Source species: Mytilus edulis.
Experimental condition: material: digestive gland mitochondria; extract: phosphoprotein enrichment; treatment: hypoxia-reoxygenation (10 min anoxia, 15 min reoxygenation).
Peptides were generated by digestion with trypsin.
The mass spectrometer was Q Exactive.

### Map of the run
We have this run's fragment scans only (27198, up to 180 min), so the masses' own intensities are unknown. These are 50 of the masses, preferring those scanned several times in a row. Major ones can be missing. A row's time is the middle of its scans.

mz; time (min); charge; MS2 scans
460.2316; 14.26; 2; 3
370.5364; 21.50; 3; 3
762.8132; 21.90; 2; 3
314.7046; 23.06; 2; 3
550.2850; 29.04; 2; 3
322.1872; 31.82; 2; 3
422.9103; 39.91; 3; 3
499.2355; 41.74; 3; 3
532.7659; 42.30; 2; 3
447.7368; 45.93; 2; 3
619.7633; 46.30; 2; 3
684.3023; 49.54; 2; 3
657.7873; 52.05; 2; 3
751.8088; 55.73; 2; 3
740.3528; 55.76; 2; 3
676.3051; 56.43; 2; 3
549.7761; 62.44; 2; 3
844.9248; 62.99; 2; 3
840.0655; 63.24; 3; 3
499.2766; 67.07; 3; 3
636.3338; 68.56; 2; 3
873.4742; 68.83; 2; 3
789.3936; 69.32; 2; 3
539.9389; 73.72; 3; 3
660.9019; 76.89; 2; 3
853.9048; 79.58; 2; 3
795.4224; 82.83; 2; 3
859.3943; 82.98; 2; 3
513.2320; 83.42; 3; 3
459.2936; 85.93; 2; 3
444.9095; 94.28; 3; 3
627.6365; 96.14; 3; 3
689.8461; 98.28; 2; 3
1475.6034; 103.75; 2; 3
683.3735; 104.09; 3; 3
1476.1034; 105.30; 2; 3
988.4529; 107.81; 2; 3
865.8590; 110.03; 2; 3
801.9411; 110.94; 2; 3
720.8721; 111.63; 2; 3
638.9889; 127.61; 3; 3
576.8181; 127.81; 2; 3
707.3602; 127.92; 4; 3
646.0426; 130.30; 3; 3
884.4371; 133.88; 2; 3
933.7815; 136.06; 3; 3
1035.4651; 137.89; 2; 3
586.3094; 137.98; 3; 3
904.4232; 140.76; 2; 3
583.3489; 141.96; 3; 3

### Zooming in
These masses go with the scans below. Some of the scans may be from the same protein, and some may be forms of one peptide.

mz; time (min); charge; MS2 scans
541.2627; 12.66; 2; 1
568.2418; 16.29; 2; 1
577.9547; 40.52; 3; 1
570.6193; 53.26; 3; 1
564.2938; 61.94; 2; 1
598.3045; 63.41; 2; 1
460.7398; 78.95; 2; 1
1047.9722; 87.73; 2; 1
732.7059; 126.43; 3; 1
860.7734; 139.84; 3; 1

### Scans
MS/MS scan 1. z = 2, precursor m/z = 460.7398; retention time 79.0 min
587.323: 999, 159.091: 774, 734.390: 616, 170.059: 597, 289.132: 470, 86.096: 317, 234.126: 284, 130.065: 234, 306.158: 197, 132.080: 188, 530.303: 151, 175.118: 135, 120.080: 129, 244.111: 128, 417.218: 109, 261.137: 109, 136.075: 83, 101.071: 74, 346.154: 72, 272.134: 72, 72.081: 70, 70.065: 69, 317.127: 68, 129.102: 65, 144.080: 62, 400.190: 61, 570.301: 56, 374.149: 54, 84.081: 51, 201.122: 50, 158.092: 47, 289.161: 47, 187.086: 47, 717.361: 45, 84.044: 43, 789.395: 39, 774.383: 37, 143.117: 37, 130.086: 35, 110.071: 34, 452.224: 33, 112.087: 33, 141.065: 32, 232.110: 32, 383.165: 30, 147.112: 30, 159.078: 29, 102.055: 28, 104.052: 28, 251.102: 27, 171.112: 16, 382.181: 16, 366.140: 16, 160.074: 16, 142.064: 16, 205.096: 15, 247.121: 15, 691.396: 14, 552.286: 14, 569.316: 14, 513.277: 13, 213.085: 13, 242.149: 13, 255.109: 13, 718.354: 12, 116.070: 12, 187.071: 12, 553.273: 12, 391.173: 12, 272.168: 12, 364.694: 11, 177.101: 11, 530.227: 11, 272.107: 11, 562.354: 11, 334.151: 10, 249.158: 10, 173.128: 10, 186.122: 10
Ranked matches:
1) WFGLQNR, probability 0.99
Source protein: Phosphatidylinositol transfer protein N-terminal domain-containing protein (MEDL_17288, A0A8S3R4W8)
Interpreted peaks: Imm-Q-NH3 = 84.044 | Imm-L/I = 86.096 | Imm-Q = 101.071 | Imm-R-NH3 = 112.087 | Imm-F = 120.080 | int GL-CO = 143.117 | y1-NH3 = 158.092 | Imm-W = 159.091 | int GL = 171.112 | y1 = 175.118 | int FG-CO = 177.101 | int FG = 205.096 | int LQ = 242.149 | y2-NH3 = 272.134 | y2 = 289.161 | a2 = 306.158 | b2 = 334.151 | b3 = 391.173 | y3-NH3 = 400.190 | y3 = 417.218 | parent-NH3 2+ = 452.224 | y4-NH3 = 513.277 | y4 = 530.303 | y5-NH3 = 570.301 | y5 = 587.323 | y6-NH3 = 717.361 | y6 = 734.390

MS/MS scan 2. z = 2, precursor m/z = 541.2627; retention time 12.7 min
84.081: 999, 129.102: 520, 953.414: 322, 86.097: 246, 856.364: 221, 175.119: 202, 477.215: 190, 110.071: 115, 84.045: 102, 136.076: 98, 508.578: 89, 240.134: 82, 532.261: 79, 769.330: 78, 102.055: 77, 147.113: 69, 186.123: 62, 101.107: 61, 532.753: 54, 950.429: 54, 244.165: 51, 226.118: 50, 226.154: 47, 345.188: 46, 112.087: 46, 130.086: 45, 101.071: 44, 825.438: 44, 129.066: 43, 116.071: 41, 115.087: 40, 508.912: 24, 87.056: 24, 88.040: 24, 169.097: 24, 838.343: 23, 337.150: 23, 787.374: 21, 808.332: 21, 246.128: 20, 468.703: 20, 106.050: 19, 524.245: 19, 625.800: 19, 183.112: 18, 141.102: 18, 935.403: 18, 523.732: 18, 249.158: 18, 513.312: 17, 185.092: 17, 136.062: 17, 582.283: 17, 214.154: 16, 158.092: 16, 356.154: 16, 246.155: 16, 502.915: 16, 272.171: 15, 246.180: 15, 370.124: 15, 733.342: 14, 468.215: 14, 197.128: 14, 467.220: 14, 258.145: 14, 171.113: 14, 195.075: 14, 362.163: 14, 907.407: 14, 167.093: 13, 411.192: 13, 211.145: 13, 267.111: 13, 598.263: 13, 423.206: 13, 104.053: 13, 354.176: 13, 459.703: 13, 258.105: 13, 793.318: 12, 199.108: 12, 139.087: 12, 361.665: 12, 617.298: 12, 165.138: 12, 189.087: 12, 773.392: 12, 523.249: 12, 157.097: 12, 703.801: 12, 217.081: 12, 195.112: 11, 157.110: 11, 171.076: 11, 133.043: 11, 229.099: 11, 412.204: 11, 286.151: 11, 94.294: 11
Ranked matches:
1) KPSGNMYER, probability 0.90
Source protein: NADH dehydrogenase [ubiquinone] 1 alpha subcomplex subunit 11 (MEDL_8582, A0A8S3QDK7)
Interpreted peaks: Imm-E-H2O = 84.045 | Imm-K-NH3 = 84.081 | Imm-N = 87.056 | a1 = 101.107 | Imm-E = 102.055 | Imm-M = 104.053 | Imm-R-NH3 = 112.087 | Imm-Y = 136.076 | y1-H2O = 157.110 | y1-NH3 = 158.092 | y1 = 175.119 | b2 = 226.154 | y2-H2O = 286.151 | int PSGN = 356.154 | y3 = 467.220 | y8-H2O 2+ = 468.215 | y8-NH3 2+ = 468.703 | y8 2+ = 477.215 | parent-H2O 2+ = 532.261 | parent-NH3 2+ = 532.753 | y4 = 598.263 | y6 = 769.330 | y7-H2O = 838.343 | y7 = 856.364 | b8 = 907.407 | y8-H2O = 935.403 | y8 = 953.414

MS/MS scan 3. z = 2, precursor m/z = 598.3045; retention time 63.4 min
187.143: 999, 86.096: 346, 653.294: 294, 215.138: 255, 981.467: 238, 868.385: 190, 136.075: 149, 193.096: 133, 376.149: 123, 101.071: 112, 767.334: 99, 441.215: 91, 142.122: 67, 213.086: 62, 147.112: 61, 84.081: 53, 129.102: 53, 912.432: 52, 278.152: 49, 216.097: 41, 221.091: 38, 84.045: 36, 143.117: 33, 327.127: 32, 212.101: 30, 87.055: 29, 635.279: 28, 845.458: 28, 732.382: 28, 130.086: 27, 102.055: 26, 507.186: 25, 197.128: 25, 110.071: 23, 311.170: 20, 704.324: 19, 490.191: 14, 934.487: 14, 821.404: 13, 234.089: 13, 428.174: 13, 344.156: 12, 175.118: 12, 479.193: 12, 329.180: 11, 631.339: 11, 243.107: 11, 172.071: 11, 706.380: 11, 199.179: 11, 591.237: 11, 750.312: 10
Ranked matches:
1) TIITNPDYMK, probability 0.99
Source protein: Phosphatidylinositol transfer protein N-terminal domain-containing protein (MEDL_17288, A0A8S3R4W8)
Interpreted peaks: Imm-K-NH3 = 84.081 | Imm-L/I = 86.096 | Imm-N = 87.055 | y1-H2O = 129.102 | y1-NH3 = 130.086 | Imm-Y = 136.075 | y1 = 147.112 | a2 = 187.143 | b2-H2O = 197.128 | int NP = 212.101 | int PD = 213.086 | b2 = 215.138 | int TN = 216.097 | y2 = 278.152 | int ITN-H2O = 311.170 | int NPD = 327.127 | int ITN = 329.180 | int PDY = 376.149 | int TNPD = 428.174 | y3 = 441.215 | int NPDY = 490.191 | int PDYM = 507.186 | y5-H2O = 635.279 | y5 = 653.294 | y6-NH3 = 750.312 | y6 = 767.334 | y7 = 868.385 | y8 = 981.467

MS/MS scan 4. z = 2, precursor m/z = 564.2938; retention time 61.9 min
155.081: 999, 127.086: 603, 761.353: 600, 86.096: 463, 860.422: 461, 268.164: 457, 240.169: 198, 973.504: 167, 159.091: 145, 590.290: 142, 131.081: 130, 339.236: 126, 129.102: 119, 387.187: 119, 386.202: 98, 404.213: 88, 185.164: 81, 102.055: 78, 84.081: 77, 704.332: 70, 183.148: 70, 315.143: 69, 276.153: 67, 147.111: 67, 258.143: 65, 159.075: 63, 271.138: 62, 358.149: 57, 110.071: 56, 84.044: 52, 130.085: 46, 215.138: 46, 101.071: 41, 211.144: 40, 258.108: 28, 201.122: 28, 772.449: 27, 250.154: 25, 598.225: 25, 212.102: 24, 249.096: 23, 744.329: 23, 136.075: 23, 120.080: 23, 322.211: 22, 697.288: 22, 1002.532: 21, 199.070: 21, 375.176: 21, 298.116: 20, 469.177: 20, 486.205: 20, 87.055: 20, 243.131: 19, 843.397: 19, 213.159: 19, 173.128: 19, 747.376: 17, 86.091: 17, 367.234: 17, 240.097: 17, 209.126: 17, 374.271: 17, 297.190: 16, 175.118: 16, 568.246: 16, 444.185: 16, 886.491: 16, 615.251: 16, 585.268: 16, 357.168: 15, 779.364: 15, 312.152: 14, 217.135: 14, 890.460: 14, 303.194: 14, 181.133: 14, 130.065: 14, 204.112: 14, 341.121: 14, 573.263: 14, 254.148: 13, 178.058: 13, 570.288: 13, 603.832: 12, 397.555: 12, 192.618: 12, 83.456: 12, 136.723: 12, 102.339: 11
Ranked matches:
1) GPLVGNWQEK, probability 0.99
Source protein: Phosphatidylinositol transfer protein N-terminal domain-containing protein (MEDL_17288, A0A8S3R4W8)
Interpreted peaks: Imm-E-H2O = 84.044 | Imm-K-NH3 = 84.081 | Imm-L/I = 86.096 | Imm-N = 87.055 | Imm-Q = 101.071 | Imm-E = 102.055 | a2 = 127.086 | y1-H2O = 129.102 | y1-NH3 = 130.085 | y1 = 147.111 | b2 = 155.081 | Imm-W = 159.091 | int PL-CO = 183.148 | int LV-CO = 185.164 | int PL = 211.144 | int LV = 213.159 | int QE-H2O = 240.097 | a3 = 240.169 | b3-H2O = 250.154 | int QE = 258.108 | y2-H2O = 258.143 | b3 = 268.164 | int VGN = 271.138 | y2 = 276.153 | int WQ = 315.143 | a4 = 339.236 | int GNW = 358.149 | b4 = 367.234 | y3-H2O = 386.202 | y3-NH3 = 387.187 | y3 = 404.213 | int WQE = 444.185 | int GNWQ = 486.205 | y4-NH3 = 573.263 | y4 = 590.290 | y5 = 704.332 | y6-NH3 = 744.329 | y6 = 761.353 | y7-NH3 = 843.397 | y7 = 860.422 | y8 = 973.504

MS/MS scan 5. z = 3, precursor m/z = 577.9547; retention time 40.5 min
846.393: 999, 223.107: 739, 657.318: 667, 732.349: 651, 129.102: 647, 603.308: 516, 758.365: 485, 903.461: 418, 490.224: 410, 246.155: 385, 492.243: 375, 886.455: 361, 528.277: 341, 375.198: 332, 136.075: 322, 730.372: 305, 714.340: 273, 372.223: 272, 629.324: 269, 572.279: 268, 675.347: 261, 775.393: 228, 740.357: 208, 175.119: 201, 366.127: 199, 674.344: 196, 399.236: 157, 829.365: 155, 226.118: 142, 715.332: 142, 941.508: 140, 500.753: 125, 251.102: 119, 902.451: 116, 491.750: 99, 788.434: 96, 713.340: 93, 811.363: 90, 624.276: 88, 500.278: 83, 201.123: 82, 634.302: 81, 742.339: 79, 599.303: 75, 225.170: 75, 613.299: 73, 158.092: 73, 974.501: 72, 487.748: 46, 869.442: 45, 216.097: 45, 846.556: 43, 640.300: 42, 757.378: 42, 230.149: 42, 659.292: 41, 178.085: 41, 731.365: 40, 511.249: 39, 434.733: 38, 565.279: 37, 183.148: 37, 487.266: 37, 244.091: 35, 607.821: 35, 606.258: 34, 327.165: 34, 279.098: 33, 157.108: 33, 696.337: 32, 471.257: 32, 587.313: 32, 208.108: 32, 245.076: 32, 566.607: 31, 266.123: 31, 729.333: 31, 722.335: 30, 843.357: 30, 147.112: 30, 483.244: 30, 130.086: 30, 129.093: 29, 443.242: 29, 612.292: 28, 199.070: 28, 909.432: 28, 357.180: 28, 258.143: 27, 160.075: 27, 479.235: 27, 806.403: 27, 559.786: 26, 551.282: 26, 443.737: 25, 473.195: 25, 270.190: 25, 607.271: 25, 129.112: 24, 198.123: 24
Ranked matches:
1) RIEEETKNELDEAR, probability 0.99
Source protein: Phosphatidylinositol transfer protein N-terminal domain-containing protein (MEDL_17288, A0A8S3R4W8)
Interpreted peaks: a1 = 129.112 | y1-H2O = 157.108 | y1-NH3 = 158.092 | y1 = 175.119 | int NE-CO = 216.097 | int TK = 230.149 | int NE = 244.091 | int DE = 245.076 | y2 = 246.155 | b2 = 270.190 | y3 = 375.198 | b3 = 399.236 | b7-H2O 2+ = 434.733 | b7 2+ = 443.737 | y4-NH3 = 473.195 | y8-NH3 2+ = 479.235 | y8 2+ = 487.748 | y4 = 490.224 | b8-H2O 2+ = 491.750 | b8-NH3 2+ = 492.243 | a4 = 500.278 | b8 2+ = 500.753 | b4-NH3 = 511.249 | b4 = 528.277 | b9 2+ = 565.279 | parent-NH3 3+ = 572.279 | y5 = 603.308 | b10-NH3 2+ = 613.299 | a5 = 629.324 | b5-NH3 = 640.300 | b5 = 657.318 | y6-H2O = 714.340 | y6-NH3 = 715.332 | a6 = 730.372 | y6 = 732.349 | b6-H2O = 740.357 | b6 = 758.365 | y7-NH3 = 829.365 | y7 = 846.393 | b7-NH3 = 869.442 | b7 = 886.455

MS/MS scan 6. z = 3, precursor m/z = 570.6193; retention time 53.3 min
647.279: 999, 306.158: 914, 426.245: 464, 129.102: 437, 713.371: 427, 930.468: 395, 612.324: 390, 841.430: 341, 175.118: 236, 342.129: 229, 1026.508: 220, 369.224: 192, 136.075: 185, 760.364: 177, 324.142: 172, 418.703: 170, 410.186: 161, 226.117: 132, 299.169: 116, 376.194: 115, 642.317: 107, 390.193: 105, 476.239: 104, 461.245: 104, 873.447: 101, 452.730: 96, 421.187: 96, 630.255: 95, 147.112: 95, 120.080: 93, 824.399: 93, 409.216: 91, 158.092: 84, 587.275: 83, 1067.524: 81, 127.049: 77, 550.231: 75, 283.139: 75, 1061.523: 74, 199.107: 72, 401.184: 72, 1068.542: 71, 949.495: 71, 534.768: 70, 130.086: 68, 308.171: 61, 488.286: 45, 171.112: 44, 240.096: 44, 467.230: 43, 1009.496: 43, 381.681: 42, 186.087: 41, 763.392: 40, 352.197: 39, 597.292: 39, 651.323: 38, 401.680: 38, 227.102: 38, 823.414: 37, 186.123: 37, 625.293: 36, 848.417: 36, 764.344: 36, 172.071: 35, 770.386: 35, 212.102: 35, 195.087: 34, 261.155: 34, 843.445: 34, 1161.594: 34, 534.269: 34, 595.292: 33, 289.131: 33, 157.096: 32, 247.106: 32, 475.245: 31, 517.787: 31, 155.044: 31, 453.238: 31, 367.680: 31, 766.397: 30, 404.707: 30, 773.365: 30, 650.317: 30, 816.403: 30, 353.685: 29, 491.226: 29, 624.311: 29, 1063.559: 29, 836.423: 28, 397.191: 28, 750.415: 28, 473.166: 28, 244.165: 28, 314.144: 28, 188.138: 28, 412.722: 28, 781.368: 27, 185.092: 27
Ranked matches:
1) GNKENVHGLIPEDMR as its M+1 isotope, probability 0.99
Source protein: Phosphatidylinositol transfer protein N-terminal domain-containing protein (MEDL_17288, A0A8S3R4W8)
Interpreted peaks: b2-NH3 = 155.044 | y1-NH3 = 158.092 | int GL = 171.112 | b2 = 172.071 | y1 = 175.118 | int HG = 195.087 | int PE-CO = 199.107 | int PE = 227.102 | b3-NH3 = 283.139 | y2-NH3 = 289.131 | y2 = 306.158 | int HGL = 308.171 | y5 2+ = 324.142 | int PED = 342.129 | b7-NH3 2+ = 381.681 | b7 2+ = 390.193 | b8-NH3 2+ = 410.186 | b8 2+ = 418.703 | y3 = 421.187 | int PEDM = 473.166 | b9 2+ = 475.245 | y9 2+ = 534.269 | y9 2+ iso1 = 534.768 | y4 = 550.231 | b6-H2O = 624.311 | b6-NH3 = 625.293 | y5-NH3 = 630.255 | b6 = 642.317 | y5 = 647.279 | y6 = 760.364 | y7 = 873.447 | y8 = 930.468 | y9 = 1067.524

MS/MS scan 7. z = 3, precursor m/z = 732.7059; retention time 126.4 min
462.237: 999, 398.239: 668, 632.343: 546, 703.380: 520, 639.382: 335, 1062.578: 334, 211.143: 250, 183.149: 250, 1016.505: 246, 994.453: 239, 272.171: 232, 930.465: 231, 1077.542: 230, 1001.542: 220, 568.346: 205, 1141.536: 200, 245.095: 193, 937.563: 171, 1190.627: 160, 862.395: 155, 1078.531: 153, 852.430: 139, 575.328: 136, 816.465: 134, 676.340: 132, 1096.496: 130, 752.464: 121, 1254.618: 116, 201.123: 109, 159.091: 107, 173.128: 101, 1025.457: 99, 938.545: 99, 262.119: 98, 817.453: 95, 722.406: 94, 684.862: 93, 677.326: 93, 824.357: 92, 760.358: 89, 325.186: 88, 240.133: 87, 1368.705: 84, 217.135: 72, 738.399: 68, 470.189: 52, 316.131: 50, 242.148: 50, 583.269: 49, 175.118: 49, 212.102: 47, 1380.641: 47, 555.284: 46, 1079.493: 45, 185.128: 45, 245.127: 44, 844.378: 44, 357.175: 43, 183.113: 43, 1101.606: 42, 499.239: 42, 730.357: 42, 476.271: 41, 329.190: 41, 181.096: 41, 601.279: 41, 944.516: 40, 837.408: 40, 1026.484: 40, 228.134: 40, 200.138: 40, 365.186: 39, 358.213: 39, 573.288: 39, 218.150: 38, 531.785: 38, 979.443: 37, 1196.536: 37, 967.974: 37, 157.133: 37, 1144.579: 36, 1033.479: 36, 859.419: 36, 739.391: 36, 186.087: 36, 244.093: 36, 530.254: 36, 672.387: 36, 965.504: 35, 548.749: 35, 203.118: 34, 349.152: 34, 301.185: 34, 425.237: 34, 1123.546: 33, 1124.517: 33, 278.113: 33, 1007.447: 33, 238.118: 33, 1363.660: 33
Ranked matches: no confident match

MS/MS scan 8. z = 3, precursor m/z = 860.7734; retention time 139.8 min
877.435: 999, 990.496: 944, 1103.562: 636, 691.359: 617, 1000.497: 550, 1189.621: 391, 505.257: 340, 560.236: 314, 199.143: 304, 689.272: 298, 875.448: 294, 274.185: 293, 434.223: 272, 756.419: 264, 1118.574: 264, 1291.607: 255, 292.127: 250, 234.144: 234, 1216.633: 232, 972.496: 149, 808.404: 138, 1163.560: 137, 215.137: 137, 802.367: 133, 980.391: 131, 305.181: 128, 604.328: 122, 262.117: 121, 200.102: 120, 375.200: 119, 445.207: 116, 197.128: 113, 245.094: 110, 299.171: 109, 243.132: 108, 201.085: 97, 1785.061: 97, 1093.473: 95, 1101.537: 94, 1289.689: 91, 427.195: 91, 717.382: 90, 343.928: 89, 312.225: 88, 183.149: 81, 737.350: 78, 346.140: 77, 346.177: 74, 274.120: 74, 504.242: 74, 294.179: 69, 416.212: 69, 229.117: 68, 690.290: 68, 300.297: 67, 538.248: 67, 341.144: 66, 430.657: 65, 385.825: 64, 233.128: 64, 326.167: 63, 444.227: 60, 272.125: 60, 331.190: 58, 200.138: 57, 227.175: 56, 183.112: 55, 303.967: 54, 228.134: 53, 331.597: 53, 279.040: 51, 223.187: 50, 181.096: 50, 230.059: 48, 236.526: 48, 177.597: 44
Ranked matches:
1) VVLPM(+15.99)TVDEYQVAQLWSVAEASK as its M+1 isotope, probability 0.98
Source protein: Phosphatidylinositol transfer protein N-terminal domain-containing protein (MEDL_17288, A0A8S3R4W8)
Interpreted peaks: b2 = 199.143 | int AQ = 200.102 | int QV-CO = 200.138 | int AE = 201.085 | int QV = 228.134 | y2 = 234.144 | int PM(+15.99) = 245.094 | int AEA = 272.125 | int WS = 274.120 | int YQ = 292.127 | int QVA = 299.171 | y3 = 305.181 | b3 = 312.225 | int PM(+15.99)T = 346.140 | y7 2+ = 346.177 | y4-H2O = 416.212 | y4 = 434.223 | int PM(+15.99)TV = 445.207 | y5 = 505.257 | int PM(+15.99)TVD = 560.236 | y6 = 604.328 | int PM(+15.99)TVDE = 689.272 | y7 = 691.359 | b7 = 756.419 | y8 = 877.435 | y9-H2O = 972.496 | b9 = 1000.497 | y10-NH3 = 1101.537 | y10 = 1118.574 | b10 = 1163.560 | y11 = 1189.621 | b11 = 1291.607

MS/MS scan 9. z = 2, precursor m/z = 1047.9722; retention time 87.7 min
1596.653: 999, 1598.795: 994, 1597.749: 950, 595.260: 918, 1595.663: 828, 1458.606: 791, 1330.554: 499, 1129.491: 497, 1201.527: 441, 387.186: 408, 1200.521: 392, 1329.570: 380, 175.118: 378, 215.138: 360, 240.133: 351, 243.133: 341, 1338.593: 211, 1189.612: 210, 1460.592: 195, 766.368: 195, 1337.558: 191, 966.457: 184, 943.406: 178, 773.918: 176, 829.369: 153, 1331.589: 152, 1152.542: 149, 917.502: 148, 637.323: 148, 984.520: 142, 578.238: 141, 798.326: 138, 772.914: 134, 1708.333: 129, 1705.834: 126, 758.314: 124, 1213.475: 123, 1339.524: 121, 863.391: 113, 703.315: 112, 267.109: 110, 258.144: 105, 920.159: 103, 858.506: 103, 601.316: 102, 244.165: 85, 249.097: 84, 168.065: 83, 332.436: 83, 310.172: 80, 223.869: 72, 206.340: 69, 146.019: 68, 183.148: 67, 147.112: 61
Ranked matches:
1) GSLEIHEEAWNAYPYC(+57.02)R, probability 0.99
Source protein: Phosphatidylinositol transfer protein N-terminal domain-containing protein (MEDL_17288, A0A8S3R4W8)
Interpreted peaks: y1 = 175.118 | int LE-CO = 215.138 | b3-H2O = 240.133 | int LE = 243.133 | int HE-H2O = 249.097 | b3 = 258.144 | int HE = 267.109 | b4 = 387.186 | y4-NH3 = 578.238 | y4 = 595.260 | b6 = 637.323 | y5 = 758.314 | b7 = 766.368 | y12 2+ = 798.326 | y6 = 829.369 | y7 = 943.406 | b9 = 966.457 | y8 = 1129.491 | b10 = 1152.542 | y9 = 1200.521 | y9 iso1 = 1201.527 | y10 = 1329.570 | y11 = 1458.606 | y12 = 1595.663 | y12 iso1 = 1596.653 | b14 = 1597.749

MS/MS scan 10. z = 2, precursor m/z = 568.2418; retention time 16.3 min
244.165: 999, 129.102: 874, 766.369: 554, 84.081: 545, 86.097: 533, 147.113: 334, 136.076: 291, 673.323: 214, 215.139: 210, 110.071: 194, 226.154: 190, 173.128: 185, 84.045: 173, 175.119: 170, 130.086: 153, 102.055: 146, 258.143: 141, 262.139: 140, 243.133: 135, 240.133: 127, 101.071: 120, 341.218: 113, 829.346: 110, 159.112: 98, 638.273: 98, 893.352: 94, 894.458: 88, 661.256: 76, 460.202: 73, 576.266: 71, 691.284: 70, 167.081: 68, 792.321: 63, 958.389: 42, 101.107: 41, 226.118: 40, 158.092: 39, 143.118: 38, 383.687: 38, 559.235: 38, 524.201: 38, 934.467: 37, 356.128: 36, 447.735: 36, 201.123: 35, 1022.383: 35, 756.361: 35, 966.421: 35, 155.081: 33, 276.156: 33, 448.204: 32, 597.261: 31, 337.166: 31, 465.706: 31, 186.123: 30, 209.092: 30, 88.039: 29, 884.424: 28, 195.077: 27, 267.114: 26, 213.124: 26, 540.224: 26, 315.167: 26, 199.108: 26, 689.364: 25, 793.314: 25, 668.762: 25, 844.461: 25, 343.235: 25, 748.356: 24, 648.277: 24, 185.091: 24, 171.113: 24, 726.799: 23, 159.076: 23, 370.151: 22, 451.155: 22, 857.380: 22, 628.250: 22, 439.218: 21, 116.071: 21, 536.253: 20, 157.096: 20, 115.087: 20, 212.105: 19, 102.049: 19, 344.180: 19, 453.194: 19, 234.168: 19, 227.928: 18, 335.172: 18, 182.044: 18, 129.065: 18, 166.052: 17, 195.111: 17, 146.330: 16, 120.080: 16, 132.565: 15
Ranked matches:
1) IETMHM(+15.99)DDK, probability 0.99
Source protein: Phosphatidylinositol transfer protein N-terminal domain-containing protein (MEDL_17288, A0A8S3R4W8)
Interpreted peaks: Imm-E-H2O = 84.045 | Imm-K-NH3 = 84.081 | Imm-L/I = 86.097 | Imm-D = 88.039 | Imm-K = 101.107 | Imm-E = 102.055 | Imm-H = 110.071 | y1-H2O = 129.102 | y1-NH3 = 130.086 | y1 = 147.113 | a2 = 215.139 | b2 = 243.133 | y2 = 262.139 | b3 = 344.180 | int TMH = 370.151 | y4-CH4SO = 460.202 | y4 = 524.201 | parent-H2O 2+ = 559.235 | y5-CH4SO = 597.261 | y5 = 661.256 | y7-CH4SO = 829.346 | y7 = 893.352 | y8-CH4SO = 958.389 | y8 = 1022.383

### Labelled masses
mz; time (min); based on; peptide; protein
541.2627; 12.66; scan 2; KPSGNMYER; NADH dehydrogenase [ubiquinone] 1 alpha subcomplex subunit 11 (A0A8S3QDK7)
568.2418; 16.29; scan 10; IETMHM(+15.99)DDK; Phosphatidylinositol transfer protein N-terminal domain-containing protein (A0A8S3R4W8)
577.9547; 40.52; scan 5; RIEEETKNELDEAR; Phosphatidylinositol transfer protein N-terminal domain-containing protein (A0A8S3R4W8)
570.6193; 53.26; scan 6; GNKENVHGLIPEDMR as its M+1 isotope; Phosphatidylinositol transfer protein N-terminal domain-containing protein (A0A8S3R4W8)
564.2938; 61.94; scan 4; GPLVGNWQEK; Phosphatidylinositol transfer protein N-terminal domain-containing protein (A0A8S3R4W8)
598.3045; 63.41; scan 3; TIITNPDYMK; Phosphatidylinositol transfer protein N-terminal domain-containing protein (A0A8S3R4W8)
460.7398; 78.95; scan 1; WFGLQNR; Phosphatidylinositol transfer protein N-terminal domain-containing protein (A0A8S3R4W8)
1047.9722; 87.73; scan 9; GSLEIHEEAWNAYPYC(+57.02)R; Phosphatidylinositol transfer protein N-terminal domain-containing protein (A0A8S3R4W8)
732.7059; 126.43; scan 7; not assigned; -
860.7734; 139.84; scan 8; VVLPM(+15.99)TVDEYQVAQLWSVAEASK as its M+1 isotope; Phosphatidylinositol transfer protein N-terminal domain-containing protein (A0A8S3R4W8)

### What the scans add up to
- Scans 1, 3, 4, 5, 6, 8, 9 and 10: 8 peptides of Phosphatidylinositol transfer protein N-terminal domain-containing protein (MEDL_17288, A0A8S3R4W8). These scans cover residues 13-35, 97-123, 130-153, 189-198, 215-221 and 258-271 of its 286 residues.